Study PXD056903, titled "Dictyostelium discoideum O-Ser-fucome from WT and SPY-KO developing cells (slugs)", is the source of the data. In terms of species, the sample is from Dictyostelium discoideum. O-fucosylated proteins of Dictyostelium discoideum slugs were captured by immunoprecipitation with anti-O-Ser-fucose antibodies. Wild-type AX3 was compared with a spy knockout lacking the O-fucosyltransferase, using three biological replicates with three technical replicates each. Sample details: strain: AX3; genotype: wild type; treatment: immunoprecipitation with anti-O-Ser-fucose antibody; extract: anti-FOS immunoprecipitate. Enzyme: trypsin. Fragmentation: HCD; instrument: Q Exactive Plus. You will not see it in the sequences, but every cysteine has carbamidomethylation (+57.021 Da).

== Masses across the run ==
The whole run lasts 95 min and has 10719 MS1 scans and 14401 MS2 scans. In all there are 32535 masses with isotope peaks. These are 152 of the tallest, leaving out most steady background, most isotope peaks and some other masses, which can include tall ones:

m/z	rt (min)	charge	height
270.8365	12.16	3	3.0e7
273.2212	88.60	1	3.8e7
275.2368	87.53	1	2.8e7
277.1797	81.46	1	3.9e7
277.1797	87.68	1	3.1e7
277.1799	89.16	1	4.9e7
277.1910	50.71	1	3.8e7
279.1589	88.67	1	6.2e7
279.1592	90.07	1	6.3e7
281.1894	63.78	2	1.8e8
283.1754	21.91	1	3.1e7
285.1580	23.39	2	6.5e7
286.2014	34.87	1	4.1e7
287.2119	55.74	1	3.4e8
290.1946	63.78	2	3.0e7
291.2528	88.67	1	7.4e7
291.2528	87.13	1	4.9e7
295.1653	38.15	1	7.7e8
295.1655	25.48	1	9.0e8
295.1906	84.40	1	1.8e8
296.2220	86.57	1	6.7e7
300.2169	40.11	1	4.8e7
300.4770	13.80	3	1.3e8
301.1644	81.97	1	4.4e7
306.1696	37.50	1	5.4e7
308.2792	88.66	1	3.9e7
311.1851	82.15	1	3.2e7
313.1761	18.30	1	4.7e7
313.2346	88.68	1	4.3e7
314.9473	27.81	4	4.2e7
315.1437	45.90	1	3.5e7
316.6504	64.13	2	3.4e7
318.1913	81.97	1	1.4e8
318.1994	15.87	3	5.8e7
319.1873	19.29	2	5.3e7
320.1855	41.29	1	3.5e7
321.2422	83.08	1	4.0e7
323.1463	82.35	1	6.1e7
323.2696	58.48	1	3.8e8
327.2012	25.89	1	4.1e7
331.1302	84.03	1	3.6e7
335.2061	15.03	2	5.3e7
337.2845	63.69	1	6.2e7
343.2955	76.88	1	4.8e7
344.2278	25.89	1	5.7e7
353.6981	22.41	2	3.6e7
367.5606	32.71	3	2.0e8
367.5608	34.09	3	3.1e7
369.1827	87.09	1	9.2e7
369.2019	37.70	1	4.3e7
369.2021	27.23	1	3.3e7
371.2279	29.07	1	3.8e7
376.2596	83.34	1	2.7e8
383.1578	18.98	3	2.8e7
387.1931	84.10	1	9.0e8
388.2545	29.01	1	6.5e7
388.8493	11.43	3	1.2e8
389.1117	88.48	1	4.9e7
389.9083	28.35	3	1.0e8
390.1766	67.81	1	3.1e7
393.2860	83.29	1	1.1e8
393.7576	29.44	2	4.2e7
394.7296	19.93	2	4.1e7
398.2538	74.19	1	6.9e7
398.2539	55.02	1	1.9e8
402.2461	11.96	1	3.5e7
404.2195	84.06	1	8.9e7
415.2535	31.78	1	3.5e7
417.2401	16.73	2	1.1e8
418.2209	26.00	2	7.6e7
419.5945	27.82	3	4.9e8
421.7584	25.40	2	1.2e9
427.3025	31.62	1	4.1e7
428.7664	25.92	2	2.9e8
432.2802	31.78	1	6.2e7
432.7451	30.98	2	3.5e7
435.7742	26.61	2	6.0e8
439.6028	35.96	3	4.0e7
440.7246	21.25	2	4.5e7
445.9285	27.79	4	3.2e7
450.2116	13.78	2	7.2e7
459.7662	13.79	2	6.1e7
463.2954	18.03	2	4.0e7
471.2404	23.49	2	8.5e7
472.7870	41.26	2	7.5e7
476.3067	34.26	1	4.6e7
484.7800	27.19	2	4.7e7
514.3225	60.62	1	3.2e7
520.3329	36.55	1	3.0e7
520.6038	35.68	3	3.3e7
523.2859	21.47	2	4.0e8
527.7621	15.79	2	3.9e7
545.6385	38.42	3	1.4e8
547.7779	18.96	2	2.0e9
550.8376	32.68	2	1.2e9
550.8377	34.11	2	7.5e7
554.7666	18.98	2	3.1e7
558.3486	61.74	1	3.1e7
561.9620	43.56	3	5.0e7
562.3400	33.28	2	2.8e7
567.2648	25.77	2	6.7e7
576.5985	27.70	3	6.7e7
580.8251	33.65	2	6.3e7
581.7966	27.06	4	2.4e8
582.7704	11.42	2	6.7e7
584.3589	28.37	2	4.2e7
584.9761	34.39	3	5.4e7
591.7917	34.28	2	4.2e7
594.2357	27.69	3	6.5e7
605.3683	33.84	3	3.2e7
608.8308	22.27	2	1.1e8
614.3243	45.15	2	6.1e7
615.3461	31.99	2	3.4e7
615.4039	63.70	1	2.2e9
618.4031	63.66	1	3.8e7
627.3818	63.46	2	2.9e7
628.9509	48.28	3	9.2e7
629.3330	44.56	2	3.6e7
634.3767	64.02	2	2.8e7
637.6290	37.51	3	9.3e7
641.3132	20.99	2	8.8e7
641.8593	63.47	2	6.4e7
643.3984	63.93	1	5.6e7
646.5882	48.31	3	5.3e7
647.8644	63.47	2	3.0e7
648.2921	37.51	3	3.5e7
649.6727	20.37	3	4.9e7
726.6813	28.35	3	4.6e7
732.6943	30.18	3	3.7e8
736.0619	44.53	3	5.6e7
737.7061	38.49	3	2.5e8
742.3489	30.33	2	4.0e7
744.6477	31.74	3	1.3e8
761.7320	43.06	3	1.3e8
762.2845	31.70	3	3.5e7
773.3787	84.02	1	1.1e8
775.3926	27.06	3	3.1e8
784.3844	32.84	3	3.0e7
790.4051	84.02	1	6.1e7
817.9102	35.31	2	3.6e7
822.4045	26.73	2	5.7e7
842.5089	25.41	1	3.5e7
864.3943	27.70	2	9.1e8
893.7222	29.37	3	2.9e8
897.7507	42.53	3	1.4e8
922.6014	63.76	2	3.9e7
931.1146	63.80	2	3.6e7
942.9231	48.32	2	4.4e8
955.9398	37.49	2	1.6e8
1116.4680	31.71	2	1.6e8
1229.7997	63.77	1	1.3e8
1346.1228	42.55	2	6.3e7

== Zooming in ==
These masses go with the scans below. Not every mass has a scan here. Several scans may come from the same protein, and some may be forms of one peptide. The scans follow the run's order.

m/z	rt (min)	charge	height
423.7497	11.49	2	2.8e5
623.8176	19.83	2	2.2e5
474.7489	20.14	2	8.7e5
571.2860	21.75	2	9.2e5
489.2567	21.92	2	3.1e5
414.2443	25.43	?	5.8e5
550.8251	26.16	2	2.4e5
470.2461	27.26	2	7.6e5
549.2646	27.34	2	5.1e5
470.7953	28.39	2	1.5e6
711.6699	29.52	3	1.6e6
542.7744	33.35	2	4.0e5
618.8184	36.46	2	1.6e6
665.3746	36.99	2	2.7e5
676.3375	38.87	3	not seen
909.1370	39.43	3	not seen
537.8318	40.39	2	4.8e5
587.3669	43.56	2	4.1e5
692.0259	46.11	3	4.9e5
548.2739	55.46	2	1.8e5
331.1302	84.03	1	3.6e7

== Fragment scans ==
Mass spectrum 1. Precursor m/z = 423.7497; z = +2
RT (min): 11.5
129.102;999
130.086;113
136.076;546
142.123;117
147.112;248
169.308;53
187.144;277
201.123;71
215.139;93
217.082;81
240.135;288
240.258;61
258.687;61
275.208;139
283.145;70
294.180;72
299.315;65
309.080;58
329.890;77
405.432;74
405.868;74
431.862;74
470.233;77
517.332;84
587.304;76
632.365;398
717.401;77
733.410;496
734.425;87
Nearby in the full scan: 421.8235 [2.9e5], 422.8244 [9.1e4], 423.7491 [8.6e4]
Ions assigned:
m/z 147.112: y1
m/z 517.332: y4
m/z 632.365: y5
m/z 733.410: y6
m/z 215.139: b2
m/z 587.304: b5
m/z 129.102: y1-H2O
m/z 130.086: y1-NH3
m/z 187.144: a2
Putative peptide: ITDEKIK (0.85)
From: Methyltransferase type 11 domain-containing protein (DDB_G0285903, Q54MJ5)

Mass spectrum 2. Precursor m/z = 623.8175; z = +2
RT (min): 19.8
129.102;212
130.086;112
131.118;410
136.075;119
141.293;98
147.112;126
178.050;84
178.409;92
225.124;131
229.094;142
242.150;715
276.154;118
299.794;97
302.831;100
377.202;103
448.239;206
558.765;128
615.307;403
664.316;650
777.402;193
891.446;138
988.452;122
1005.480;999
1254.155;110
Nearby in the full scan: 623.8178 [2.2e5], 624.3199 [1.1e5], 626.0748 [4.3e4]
Ions assigned:
m/z 147.112: y1
m/z 276.154: y2
m/z 377.202: y3
m/z 448.239: y4
m/z 664.316: y6
m/z 777.402: y7
m/z 891.446: y8
m/z 1005.480: y9
m/z 242.150: b2
m/z 129.102: y1-H2O
m/z 130.086: y1-NH3
m/z 988.452: y9-NH3
m/z 558.765: y10-NH3 2+
m/z 225.124: b2-NH3
m/z 615.307: prec-NH3 2+
m/z 229.094: internal-NN
Putative peptide: IQNNITDATEK (0.99)
From: Rho GTPase-activating protein gacC (gacC, Q54PG5)

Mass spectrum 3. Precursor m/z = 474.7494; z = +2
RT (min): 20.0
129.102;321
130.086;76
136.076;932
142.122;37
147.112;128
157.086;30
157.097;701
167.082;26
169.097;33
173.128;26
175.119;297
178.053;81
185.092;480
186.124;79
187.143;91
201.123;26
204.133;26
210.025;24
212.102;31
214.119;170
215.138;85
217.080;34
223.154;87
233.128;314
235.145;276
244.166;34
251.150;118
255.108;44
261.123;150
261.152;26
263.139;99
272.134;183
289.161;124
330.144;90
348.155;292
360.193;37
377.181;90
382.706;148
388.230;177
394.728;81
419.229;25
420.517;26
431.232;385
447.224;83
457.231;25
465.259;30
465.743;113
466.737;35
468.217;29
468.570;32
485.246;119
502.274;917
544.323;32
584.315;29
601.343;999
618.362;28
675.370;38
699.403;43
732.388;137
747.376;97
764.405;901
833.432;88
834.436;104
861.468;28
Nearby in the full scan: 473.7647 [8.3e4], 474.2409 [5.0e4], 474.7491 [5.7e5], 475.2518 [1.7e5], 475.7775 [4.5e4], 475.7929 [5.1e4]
Ions assigned:
m/z 175.119: y1
m/z 289.161: y2
m/z 388.230: y3
m/z 502.274: y4
m/z 601.343: y5
m/z 764.405: y6
m/z 382.706: y6 2+
m/z 431.232: y7 2+
m/z 185.092: b2
m/z 348.155: b3
m/z 447.224: b4
m/z 272.134: y2-NH3
m/z 485.246: y4-NH3
m/z 584.315: y5-NH3
m/z 747.376: y6-NH3
m/z 167.082: b2-H2O
m/z 330.144: b3-H2O
m/z 157.097: a2
m/z 419.229: a4
m/z 465.743: prec-H2O 2+
m/z 186.124: internal-VN-CO
m/z 214.119: internal-VN
m/z 233.128: internal-PY-CO
m/z 235.145: internal-YV-CO
m/z 261.123: internal-PY
m/z 263.139: internal-YV
m/z 360.193: internal-PYV
m/z 377.181: internal-YVN
m/z 136.076: Imm-Y
Putative peptide: SPYVNVNR (0.99)
From: Glutathione S-transferase domain-containing protein (efa1G, B0G141)

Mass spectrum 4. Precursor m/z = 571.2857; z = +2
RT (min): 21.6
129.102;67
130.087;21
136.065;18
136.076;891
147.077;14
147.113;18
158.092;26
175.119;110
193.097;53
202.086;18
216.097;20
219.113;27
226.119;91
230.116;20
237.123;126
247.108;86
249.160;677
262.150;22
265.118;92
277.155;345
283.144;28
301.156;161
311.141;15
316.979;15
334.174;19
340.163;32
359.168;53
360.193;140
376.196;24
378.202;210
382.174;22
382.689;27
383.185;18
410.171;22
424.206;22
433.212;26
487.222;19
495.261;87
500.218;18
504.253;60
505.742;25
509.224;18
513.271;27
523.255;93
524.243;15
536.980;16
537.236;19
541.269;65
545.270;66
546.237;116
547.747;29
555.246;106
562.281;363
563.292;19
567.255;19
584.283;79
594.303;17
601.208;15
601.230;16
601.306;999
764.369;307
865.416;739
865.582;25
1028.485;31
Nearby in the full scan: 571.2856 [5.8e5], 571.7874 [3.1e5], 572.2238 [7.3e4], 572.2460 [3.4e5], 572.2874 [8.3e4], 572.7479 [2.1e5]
Ions assigned:
m/z 175.119: y1
m/z 262.150: y2
m/z 376.196: y3
m/z 504.253: y4
m/z 601.306: y5
m/z 301.156: y5 2+
m/z 764.369: y6
m/z 382.689: y6 2+
m/z 865.416: y7
m/z 433.212: y7 2+
m/z 1028.485: y8
m/z 277.155: b2
m/z 378.202: b3
m/z 541.269: b4
m/z 158.092: y1-NH3
m/z 359.168: y3-NH3
m/z 487.222: y4-NH3
m/z 584.283: y5-NH3
m/z 424.206: y7-H2O 2+
m/z 505.742: y8-H2O 2+
m/z 360.193: b3-H2O
m/z 523.255: b4-H2O
m/z 249.160: a2
m/z 513.271: a4
m/z 562.281: prec-H2O 2+
m/z 226.119: internal-PQ
m/z 237.123: internal-YT-CO
m/z 247.108: internal-YT-H2O
m/z 265.118: internal-YT
m/z 340.163: internal-PQN
m/z 136.076: Imm-Y
Putative peptide: LYTYPQNSR (0.99)
From: Glutathione S-transferase domain-containing protein (efa1G, B0G141)

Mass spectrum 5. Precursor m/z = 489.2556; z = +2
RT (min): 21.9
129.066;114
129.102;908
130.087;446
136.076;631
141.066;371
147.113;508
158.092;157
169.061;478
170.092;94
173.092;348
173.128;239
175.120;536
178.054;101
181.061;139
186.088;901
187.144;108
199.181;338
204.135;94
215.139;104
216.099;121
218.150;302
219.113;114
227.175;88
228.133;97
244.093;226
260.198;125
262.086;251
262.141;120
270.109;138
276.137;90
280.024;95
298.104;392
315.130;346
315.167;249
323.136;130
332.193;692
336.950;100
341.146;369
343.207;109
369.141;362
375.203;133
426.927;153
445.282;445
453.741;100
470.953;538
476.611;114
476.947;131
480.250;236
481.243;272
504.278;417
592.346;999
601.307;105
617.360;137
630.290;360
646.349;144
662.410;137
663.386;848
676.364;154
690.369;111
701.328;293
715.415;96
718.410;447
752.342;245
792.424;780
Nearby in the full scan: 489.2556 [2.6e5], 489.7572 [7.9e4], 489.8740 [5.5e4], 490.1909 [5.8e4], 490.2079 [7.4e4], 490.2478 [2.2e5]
Ions assigned:
m/z 147.113: y1
m/z 218.150: y2
m/z 332.193: y3
m/z 445.282: y4
m/z 592.346: y5
m/z 663.386: y6
m/z 792.424: y7
m/z 453.741: y8 2+
m/z 186.088: b2
m/z 315.130: b3
m/z 129.102: y1-H2O
m/z 130.087: y1-NH3
m/z 315.167: y3-NH3
m/z 169.061: b2-NH3
m/z 298.104: b3-NH3
m/z 369.141: b4-NH3
m/z 158.092: a2
m/z 480.250: prec-H2O 2+
m/z 216.099: internal-NE-CO
m/z 219.113: internal-AF
m/z 228.133: internal-IN
m/z 244.093: internal-NE
m/z 375.203: internal-FIN
Putative peptide: ANEAFINAK (0.99)
From: Right handed beta helix domain-containing protein (DDB_G0293802, Q54BA1)

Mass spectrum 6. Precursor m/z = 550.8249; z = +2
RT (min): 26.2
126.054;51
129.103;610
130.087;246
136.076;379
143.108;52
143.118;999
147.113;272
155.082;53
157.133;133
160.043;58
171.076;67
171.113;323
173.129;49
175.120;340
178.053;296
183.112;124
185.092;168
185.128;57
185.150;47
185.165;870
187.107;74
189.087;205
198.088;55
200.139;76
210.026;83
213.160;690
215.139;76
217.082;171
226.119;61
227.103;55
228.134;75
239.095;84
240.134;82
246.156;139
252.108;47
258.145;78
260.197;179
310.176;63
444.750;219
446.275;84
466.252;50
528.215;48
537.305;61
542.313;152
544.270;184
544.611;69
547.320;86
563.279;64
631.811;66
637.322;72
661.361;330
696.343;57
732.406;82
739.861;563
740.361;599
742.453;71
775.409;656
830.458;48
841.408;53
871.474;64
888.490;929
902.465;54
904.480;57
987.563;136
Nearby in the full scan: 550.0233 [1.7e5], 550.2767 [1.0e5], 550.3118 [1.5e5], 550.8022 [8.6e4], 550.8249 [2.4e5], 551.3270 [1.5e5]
Ions assigned:
m/z 175.120: y1
m/z 246.156: y2
m/z 446.275: y4
m/z 547.320: y5
m/z 661.361: y6
m/z 775.409: y7
m/z 888.490: y8
m/z 444.750: y8 2+
m/z 987.563: y9
m/z 213.160: b2
m/z 871.474: y8-NH3
m/z 537.305: b5-NH3
m/z 185.165: a2
m/z 542.313: prec-NH3 2+
Putative peptide: IVINNTSIAR (0.99)
From: Uncharacterized protein (DDB_G0272200, Q75JS7)

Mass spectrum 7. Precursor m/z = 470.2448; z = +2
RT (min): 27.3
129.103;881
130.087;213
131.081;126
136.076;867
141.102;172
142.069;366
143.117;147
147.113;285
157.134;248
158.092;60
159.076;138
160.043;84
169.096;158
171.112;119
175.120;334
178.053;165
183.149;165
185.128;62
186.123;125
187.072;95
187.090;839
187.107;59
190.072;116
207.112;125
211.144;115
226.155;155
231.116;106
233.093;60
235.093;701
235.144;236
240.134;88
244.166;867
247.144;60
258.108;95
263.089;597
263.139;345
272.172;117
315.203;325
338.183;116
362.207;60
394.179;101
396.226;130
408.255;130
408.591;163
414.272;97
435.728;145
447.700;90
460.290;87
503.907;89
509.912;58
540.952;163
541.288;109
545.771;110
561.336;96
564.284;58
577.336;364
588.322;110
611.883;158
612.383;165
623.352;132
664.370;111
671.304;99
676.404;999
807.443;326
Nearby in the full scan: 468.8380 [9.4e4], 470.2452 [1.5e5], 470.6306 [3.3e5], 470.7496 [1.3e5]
Ions assigned:
m/z 147.113: y1
m/z 244.166: y2
m/z 315.203: y3
m/z 414.272: y4
m/z 577.336: y5
m/z 676.404: y6
m/z 807.443: y7
m/z 263.089: b2
m/z 129.103: y1-H2O
m/z 130.087: y1-NH3
m/z 226.155: y2-H2O
m/z 235.093: a2
m/z 141.102: internal-AP-CO
m/z 143.117: internal-VA-CO
m/z 169.096: internal-AP
m/z 171.112: internal-VA
m/z 231.116: internal-MV
m/z 235.144: internal-VY-CO
m/z 263.139: internal-VY
m/z 362.207: internal-VYV
m/z 394.179: internal-MVY
m/z 136.076: Imm-Y
Putative peptide: MMVYVAPK at M+1 (0.99)
From: Glutathione S-transferase domain-containing protein (efa1G, B0G141)

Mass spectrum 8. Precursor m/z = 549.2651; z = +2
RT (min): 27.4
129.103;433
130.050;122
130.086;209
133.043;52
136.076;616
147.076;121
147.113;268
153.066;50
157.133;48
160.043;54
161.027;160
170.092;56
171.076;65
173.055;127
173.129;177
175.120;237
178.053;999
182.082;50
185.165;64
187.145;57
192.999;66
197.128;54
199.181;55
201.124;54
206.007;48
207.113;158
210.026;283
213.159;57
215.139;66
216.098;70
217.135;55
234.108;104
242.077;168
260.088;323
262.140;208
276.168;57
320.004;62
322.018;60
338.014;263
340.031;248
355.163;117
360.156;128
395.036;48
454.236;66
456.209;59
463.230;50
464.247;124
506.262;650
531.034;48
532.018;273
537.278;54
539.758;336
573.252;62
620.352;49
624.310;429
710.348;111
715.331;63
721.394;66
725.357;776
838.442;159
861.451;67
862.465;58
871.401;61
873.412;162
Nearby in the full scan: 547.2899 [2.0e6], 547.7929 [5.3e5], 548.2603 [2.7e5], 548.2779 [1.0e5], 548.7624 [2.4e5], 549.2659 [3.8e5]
Ions assigned:
m/z 175.120: y1
m/z 276.168: y2
m/z 537.278: y4
m/z 624.310: y5
m/z 725.357: y6
m/z 838.442: y7
m/z 173.055: b2
m/z 260.088: b3
m/z 454.236: y8-H2O 2+
m/z 242.077: b3-H2O
m/z 355.163: b4-H2O
m/z 456.209: b5-H2O
Putative peptide: DGSLTSNFTR (0.99)
From: Electron transfer flavoprotein-ubiquinone oxidoreductase, mitochondrial (etfdh, Q54XM6)

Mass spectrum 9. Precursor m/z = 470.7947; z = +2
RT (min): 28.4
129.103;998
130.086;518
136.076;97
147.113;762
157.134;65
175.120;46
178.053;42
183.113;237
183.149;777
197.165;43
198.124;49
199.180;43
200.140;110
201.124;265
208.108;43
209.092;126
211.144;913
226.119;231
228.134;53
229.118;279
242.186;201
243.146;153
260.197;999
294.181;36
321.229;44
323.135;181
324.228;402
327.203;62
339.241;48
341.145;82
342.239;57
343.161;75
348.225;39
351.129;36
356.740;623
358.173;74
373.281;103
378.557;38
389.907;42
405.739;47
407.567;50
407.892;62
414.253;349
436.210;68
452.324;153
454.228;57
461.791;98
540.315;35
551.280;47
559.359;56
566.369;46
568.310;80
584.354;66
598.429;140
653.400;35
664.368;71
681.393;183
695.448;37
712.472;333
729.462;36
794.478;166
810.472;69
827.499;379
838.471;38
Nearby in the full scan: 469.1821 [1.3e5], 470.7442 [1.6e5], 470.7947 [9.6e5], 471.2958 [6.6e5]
Ions assigned:
m/z 147.113: y1
m/z 260.197: y2
m/z 598.429: y5
m/z 827.499: y7
m/z 414.253: y7 2+
m/z 228.134: b2
m/z 343.161: b3
m/z 681.393: b6
m/z 794.478: b7
m/z 129.103: y1-H2O
m/z 130.086: y1-NH3
m/z 242.186: y2-H2O
m/z 695.448: y6-H2O
m/z 348.225: y6-H2O 2+
m/z 810.472: y7-NH3
m/z 405.739: y7-NH3 2+
m/z 664.368: b6-NH3
m/z 200.140: a2
m/z 653.400: a6
m/z 461.791: prec-H2O 2+
m/z 339.241: internal-PIK
m/z 452.324: internal-PIKI
Putative peptide: INDPIKIK (0.30) or KIYYLIK (0.25) or KYLYILK (0.05)

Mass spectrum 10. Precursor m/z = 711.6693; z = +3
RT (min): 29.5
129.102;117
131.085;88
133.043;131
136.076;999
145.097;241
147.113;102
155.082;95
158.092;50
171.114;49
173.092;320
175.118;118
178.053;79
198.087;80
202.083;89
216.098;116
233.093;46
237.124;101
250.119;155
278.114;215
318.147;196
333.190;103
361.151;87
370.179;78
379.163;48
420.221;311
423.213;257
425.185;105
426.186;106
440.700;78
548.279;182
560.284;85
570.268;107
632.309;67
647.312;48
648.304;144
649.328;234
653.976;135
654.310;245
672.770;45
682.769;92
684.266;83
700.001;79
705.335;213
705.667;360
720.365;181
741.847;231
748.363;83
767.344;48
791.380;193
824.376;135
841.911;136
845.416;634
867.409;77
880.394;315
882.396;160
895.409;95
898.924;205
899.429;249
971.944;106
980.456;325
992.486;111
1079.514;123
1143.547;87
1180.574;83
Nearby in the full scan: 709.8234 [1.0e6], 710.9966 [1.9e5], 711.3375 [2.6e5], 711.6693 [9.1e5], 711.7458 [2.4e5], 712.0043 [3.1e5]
Ions assigned: none made
Putative peptide: unknown

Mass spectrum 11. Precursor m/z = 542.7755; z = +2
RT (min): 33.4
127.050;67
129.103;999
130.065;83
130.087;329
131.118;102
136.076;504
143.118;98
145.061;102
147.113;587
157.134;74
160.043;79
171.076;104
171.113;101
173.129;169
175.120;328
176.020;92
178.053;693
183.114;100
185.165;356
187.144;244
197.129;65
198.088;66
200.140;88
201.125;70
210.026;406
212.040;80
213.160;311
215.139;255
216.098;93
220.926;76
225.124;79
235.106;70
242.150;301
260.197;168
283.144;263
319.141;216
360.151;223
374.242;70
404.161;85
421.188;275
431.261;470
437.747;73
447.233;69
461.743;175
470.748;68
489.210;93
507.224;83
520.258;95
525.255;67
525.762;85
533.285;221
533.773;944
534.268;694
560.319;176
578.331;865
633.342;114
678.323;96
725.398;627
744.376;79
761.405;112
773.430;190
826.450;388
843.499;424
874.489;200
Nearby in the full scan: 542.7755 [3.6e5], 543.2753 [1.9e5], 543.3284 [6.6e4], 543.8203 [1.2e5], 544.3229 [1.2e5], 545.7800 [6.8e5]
Ions assigned:
m/z 147.113: y1
m/z 260.197: y2
m/z 374.242: y3
m/z 431.261: y4
m/z 578.331: y5
m/z 725.398: y6
m/z 826.450: y7
m/z 470.748: y8 2+
m/z 145.061: b2
m/z 360.151: b4
m/z 507.224: b5
m/z 129.103: y1-H2O
m/z 130.087: y1-NH3
m/z 461.743: y8-H2O 2+
m/z 127.050: b2-H2O
m/z 489.210: b5-H2O
m/z 533.773: prec-H2O 2+
m/z 534.268: prec-NH3 2+
m/z 198.088: internal-NT-H2O
m/z 216.098: internal-NT
m/z 319.141: internal-FGN
Putative peptide: GSNTFFGNLK (0.99)
From: Rho GTPase-activating protein gacC (gacC, Q54PG5)

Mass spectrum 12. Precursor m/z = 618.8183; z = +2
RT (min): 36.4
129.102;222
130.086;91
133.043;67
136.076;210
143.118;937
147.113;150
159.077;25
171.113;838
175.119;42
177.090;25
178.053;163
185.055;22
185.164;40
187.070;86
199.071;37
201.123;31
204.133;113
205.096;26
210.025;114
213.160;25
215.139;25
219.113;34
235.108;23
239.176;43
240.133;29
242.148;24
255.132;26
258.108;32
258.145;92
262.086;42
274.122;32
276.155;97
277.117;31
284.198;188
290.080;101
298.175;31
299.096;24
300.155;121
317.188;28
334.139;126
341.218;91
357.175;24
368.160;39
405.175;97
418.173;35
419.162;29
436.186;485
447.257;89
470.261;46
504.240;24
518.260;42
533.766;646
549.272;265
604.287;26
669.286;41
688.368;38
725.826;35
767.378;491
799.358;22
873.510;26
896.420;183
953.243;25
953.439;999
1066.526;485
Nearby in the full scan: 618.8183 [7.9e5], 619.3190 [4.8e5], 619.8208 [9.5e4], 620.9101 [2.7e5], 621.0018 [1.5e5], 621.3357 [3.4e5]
Ions assigned:
m/z 147.113: y1
m/z 276.155: y2
m/z 436.186: y3
m/z 549.272: y4
m/z 767.378: y6
m/z 896.420: y7
m/z 953.439: y8
m/z 1066.526: y9
m/z 533.766: y9 2+
m/z 171.113: b2
m/z 284.198: b3
m/z 341.218: b4
m/z 470.261: b5
m/z 688.368: b7
m/z 129.102: y1-H2O
m/z 130.086: y1-NH3
m/z 258.145: y2-H2O
m/z 418.173: y3-H2O
m/z 419.162: y3-NH3
m/z 143.118: a2
m/z 159.077: internal-GE-CO
m/z 185.164: internal-VI-CO
m/z 187.070: internal-GE
m/z 213.160: internal-VI
m/z 219.113: internal-FA
m/z 262.086: internal-CE-CO
m/z 274.122: internal-LC
m/z 277.117: internal-EF
m/z 290.080: internal-CE
m/z 300.155: internal-IGE
m/z 334.139: internal-GEF
m/z 405.175: internal-GEFA
m/z 133.043: Imm-C(cam)
Putative peptide: AVIGEFALCEK (0.99)
From: Glutathione S-transferase domain-containing protein (efa1G, B0G141)

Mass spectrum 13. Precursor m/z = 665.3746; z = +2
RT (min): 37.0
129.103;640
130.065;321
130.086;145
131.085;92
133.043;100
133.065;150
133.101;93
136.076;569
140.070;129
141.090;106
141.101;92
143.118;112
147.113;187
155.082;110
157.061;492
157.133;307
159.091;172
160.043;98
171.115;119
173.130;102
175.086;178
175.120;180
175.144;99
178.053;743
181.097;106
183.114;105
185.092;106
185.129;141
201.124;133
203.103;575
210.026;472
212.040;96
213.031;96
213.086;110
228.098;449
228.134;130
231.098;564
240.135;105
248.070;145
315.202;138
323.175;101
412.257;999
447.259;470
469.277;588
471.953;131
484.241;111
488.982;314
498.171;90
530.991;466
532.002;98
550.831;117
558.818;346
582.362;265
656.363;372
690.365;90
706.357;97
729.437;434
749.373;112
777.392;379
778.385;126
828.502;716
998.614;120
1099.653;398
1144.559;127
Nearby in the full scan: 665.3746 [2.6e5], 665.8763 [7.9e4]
Ions assigned:
m/z 147.113: y1
m/z 315.202: y3
m/z 412.257: y4
m/z 469.277: y5
m/z 582.362: y6
m/z 729.437: y7
m/z 828.502: y8
m/z 998.614: y10
m/z 1099.653: y11
m/z 231.098: b2
m/z 129.103: y1-H2O
m/z 130.086: y1-NH3
m/z 201.124: y2-NH3
m/z 213.086: b2-H2O
m/z 484.241: b5-H2O
m/z 203.103: a2
m/z 656.363: prec-H2O 2+
m/z 323.175: internal-GPPA
Putative peptide: TETGIVFIGPPAK (0.99)
From: Acetyl-CoA carboxylase (accA, Q54J08)

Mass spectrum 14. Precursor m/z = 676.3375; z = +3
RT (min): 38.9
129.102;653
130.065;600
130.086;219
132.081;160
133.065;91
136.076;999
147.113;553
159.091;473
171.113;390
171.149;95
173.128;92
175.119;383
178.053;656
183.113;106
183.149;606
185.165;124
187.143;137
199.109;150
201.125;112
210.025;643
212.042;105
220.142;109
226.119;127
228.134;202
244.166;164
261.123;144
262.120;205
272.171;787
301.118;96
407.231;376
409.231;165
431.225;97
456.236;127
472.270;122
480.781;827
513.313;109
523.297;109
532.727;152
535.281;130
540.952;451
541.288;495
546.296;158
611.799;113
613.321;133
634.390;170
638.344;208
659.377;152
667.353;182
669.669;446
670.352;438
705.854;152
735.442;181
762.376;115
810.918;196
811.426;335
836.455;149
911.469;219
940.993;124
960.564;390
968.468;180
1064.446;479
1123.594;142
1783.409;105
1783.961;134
Ions assigned:
m/z 147.113: y1
m/z 244.166: y5 2+
m/z 634.390: y6
m/z 735.442: y7
m/z 960.564: y9
m/z 480.781: y9 2+
m/z 262.120: b2
m/z 1064.446: b8
m/z 532.727: b8 2+
m/z 129.102: y1-H2O
m/z 130.086: y1-NH3
m/z 472.270: y9-NH3 2+
m/z 228.134: internal-GLG
Putative peptide: FNLRDECEPQTFGLGIK at M+3 (0.90)
From: Electron transfer flavoprotein-ubiquinone oxidoreductase, mitochondrial (etfdh, Q54XM6)

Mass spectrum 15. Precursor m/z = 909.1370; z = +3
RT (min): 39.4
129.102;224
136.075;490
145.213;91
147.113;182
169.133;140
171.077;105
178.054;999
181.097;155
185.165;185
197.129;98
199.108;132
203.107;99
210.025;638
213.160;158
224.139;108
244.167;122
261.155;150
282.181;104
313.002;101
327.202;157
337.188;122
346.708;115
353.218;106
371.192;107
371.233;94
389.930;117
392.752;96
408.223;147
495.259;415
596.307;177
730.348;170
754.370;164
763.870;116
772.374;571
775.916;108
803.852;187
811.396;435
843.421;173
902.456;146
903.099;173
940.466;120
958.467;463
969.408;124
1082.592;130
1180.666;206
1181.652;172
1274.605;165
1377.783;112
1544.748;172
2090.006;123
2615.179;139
Ions assigned:
m/z 147.113: y1
m/z 261.155: y2
m/z 408.223: y3
m/z 495.259: y4
m/z 596.307: y5
m/z 754.370: y7
m/z 811.396: y8
m/z 958.467: y9
m/z 1274.605: y12
m/z 772.374: y15 2+
m/z 213.160: b2
m/z 371.233: b4
m/z 1180.666: b13
m/z 129.102: y1-H2O
m/z 940.466: y9-H2O
m/z 763.870: y15-NH3 2+
m/z 282.181: b3-H2O
m/z 353.218: b4-H2O
m/z 185.165: a2
m/z 902.456: prec-H2O 3+
m/z 169.133: internal-PV-CO
m/z 181.097: internal-TP-H2O
m/z 197.129: internal-PV
m/z 199.108: internal-TP
m/z 371.192: internal-PTAT
Putative peptide: LVSAPVSATPSAVPTATSQFGGTTSFNK at M+2 (0.90)
From: Uncharacterized protein (DDB_G0272200, Q75JS7)

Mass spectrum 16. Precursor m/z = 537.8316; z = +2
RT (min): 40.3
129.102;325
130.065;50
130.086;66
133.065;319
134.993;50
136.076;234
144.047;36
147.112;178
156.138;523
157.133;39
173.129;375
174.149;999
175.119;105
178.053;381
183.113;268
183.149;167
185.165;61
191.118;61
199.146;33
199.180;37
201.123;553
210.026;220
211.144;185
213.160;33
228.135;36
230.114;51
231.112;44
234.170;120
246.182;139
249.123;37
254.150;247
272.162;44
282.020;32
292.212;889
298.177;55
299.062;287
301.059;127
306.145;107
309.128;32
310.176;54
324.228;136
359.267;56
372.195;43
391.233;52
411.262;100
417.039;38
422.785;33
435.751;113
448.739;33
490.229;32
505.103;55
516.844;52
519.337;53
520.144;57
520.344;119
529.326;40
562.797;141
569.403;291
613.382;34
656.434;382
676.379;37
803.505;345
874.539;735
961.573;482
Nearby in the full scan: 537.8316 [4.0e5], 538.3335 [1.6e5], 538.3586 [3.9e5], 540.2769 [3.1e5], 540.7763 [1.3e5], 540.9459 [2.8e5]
Ions assigned:
m/z 147.112: y1
m/z 246.182: y2
m/z 359.267: y3
m/z 569.403: y5
m/z 656.434: y6
m/z 803.505: y7
m/z 874.539: y8
m/z 961.573: y9
m/z 201.123: b2
m/z 272.162: b3
m/z 129.102: y1-H2O
m/z 130.086: y1-NH3
m/z 183.113: b2-H2O
m/z 254.150: b3-H2O
m/z 173.129: a2
m/z 298.177: internal-SPL
m/z 306.145: internal-SAF
m/z 324.228: internal-PLL
m/z 411.262: internal-SPLL
Putative peptide: ISAFSPLLVK (0.99)
From: Translation initiation factor eIF2B subunit epsilon (eif2b5, Q54RF3)

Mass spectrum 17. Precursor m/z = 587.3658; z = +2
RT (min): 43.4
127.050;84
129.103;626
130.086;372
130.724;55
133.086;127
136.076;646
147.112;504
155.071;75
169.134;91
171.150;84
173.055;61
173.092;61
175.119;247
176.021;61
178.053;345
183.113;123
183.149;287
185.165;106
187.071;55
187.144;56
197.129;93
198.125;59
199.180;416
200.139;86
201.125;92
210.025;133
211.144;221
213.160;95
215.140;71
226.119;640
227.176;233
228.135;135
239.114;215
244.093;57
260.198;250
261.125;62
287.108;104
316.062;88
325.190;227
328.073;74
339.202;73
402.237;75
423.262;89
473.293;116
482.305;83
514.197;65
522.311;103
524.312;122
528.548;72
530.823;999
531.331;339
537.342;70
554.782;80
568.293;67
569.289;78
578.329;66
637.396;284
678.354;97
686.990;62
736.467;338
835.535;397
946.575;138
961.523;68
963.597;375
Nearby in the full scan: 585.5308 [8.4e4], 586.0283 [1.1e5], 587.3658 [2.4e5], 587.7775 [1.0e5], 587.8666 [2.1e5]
Ions assigned:
m/z 147.112: y1
m/z 260.198: y2
m/z 423.262: y3
m/z 524.312: y4
m/z 637.396: y5
m/z 736.467: y6
m/z 835.535: y7
m/z 963.597: y8
m/z 482.305: y8 2+
m/z 530.823: y9 2+
m/z 211.144: b2
m/z 339.202: b3
m/z 537.342: b5
m/z 129.103: y1-H2O
m/z 130.086: y1-NH3
m/z 946.575: y8-NH3
m/z 473.293: y8-H2O 2+
m/z 522.311: y9-NH3 2+
m/z 183.149: a2
m/z 185.165: internal-VL-CO
m/z 187.144: internal-LT-CO
m/z 197.129: internal-LT-H2O
m/z 198.125: internal-PQ-CO
m/z 200.139: internal-QV-CO
m/z 213.160: internal-VL
m/z 215.140: internal-LT
m/z 226.119: internal-PQ
m/z 228.135: internal-QV
m/z 325.190: internal-PQV
m/z 136.076: Imm-Y
Putative peptide: LPQVVLTYLK (0.99)
From: Uncharacterized protein (DDB_G0272200, Q75JS7)

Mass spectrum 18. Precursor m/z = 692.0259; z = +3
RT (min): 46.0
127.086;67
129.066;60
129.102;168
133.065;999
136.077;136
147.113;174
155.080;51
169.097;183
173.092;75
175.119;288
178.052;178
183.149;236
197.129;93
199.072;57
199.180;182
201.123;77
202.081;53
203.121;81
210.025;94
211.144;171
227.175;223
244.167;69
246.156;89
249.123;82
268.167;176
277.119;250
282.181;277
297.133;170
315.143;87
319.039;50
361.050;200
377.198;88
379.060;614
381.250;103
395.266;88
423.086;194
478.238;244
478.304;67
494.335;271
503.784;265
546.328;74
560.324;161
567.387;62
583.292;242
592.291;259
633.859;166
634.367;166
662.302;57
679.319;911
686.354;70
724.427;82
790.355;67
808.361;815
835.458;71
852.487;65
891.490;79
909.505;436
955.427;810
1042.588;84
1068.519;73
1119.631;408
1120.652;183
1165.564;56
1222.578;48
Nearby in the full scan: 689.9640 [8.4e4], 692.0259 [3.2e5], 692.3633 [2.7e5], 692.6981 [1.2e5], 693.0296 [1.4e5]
Ions assigned:
m/z 175.119: y1
m/z 246.156: y2
m/z 377.198: y3
m/z 478.238: y4
m/z 592.291: y5
m/z 679.319: y6
m/z 808.361: y7
m/z 955.427: y8
m/z 1068.519: y9
m/z 1165.564: y10
m/z 583.292: y10 2+
m/z 1222.578: y11
m/z 197.129: b2
m/z 268.167: b3
m/z 381.250: b4
m/z 494.335: b5
m/z 724.427: b7
m/z 852.487: b8
m/z 909.505: b9
m/z 1119.631: b11
m/z 662.302: y6-NH3
m/z 790.355: y7-H2O
m/z 835.458: b8-NH3
m/z 891.490: b9-H2O
m/z 686.354: prec-NH3 3+
m/z 127.086: internal-GP-CO
m/z 155.080: internal-GP
m/z 169.097: internal-PA
m/z 183.149: internal-PL-CO
m/z 199.180: internal-LL-CO
m/z 202.081: internal-SN
m/z 211.144: internal-PL
m/z 227.175: internal-LL
m/z 249.123: internal-FE-CO
m/z 277.119: internal-FE
m/z 282.181: internal-PAL
m/z 395.266: internal-PALL
Putative peptide: VPALLTEQGPLFESNTMAR (0.99)
From: Glutathione S-transferase domain-containing protein (efa1G, B0G141)

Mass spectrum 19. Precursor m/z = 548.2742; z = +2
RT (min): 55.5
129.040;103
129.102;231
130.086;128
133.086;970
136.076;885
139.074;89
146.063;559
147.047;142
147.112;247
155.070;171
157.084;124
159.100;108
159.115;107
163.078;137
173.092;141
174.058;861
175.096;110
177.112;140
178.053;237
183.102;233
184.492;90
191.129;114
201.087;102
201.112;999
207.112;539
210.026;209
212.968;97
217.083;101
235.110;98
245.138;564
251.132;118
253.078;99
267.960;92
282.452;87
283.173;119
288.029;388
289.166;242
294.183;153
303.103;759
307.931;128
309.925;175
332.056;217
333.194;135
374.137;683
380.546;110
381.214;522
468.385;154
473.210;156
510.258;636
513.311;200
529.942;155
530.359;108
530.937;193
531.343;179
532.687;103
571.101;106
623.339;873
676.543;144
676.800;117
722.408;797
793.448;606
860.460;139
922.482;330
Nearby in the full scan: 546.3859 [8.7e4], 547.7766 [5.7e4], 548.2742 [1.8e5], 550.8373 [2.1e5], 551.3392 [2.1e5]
Ions assigned:
m/z 147.112: y1
m/z 294.183: y2
m/z 381.214: y3
m/z 510.258: y4
m/z 623.339: y5
m/z 722.408: y6
m/z 793.448: y7
m/z 922.482: y8
m/z 174.058: b1
m/z 303.103: b2
m/z 374.137: b3
m/z 473.210: b4
m/z 129.102: y1-H2O
m/z 130.086: y1-NH3
m/z 146.063: a1
m/z 173.092: internal-EA-CO
m/z 201.087: internal-EA
m/z 207.112: internal-SF-CO
m/z 217.083: internal-ES
m/z 235.110: internal-SF
Putative peptide: [Acetyl]-MEAVIESFK (0.99)
From: Peptidase A22B family protein (DDB_G0292836, Q54CN9)

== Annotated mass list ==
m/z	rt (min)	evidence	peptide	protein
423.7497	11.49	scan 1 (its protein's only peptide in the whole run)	ITDEKIK	Methyltransferase type 11 domain-containing protein (Q54MJ5) (rests on one peptide)
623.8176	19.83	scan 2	IQNNITDATEK	gacC
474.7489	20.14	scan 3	SPYVNVNR	efa1G
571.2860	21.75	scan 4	LYTYPQNSR	efa1G
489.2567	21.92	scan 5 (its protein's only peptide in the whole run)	ANEAFINAK	Right handed beta helix domain-containing protein (Q54BA1) (rests on one peptide)
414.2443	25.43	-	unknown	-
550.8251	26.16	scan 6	IVINNTSIAR	Uncharacterized protein (Q75JS7)
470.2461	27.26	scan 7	MMVYVAPK at M+1	efa1G
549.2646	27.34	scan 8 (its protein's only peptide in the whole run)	DGSLTSNFTR	etfdh (rests on one peptide)
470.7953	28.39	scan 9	INDPIKIK (only a guess)	-
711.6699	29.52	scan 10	unknown	-
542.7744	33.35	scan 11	GSNTFFGNLK	gacC
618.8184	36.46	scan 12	AVIGEFALCEK	efa1G
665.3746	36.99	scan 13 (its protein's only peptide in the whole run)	TETGIVFIGPPAK	accA (rests on one peptide)
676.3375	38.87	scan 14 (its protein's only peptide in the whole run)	FNLRDECEPQTFGLGIK at M+3	etfdh (rests on one peptide)
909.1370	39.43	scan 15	LVSAPVSATPSAVPTATSQFGGTTSFNK at M+2	Uncharacterized protein (Q75JS7)
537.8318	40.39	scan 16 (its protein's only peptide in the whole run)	ISAFSPLLVK	eif2b5 (rests on one peptide)
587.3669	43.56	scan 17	LPQVVLTYLK	Uncharacterized protein (Q75JS7)
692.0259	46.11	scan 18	VPALLTEQGPLFESNTMAR	efa1G
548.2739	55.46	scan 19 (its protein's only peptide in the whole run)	[Acetyl]-MEAVIESFK	Peptidase A22B family protein (Q54CN9) (rests on one peptide)
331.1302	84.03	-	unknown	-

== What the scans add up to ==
- Scans 2 and 11: 2 peptides of Rho GTPase-activating protein gacC (gacC, Q54PG5). These scans cover residues 19-28 and 283-293 of its 399 residues.
- Scans 3, 4, 7, 12 and 18: 5 peptides of Glutathione S-transferase domain-containing protein (efa1G, B0G141). These scans cover residues 5-13, 53-71, 179-186 and 199-217 of its 410 residues.
- Scans 6, 15 and 17: 3 peptides of Uncharacterized protein (DDB_G0272200, Q75JS7). These scans cover residues 164-173, 545-554 and 709-736 of its 877 residues.
- Scans 8 and 14: 2 peptides of Electron transfer flavoprotein-ubiquinone oxidoreductase, mitochondrial (etfdh, Q54XM6). These scans cover residues 210-219 and 246-262 of its 606 residues.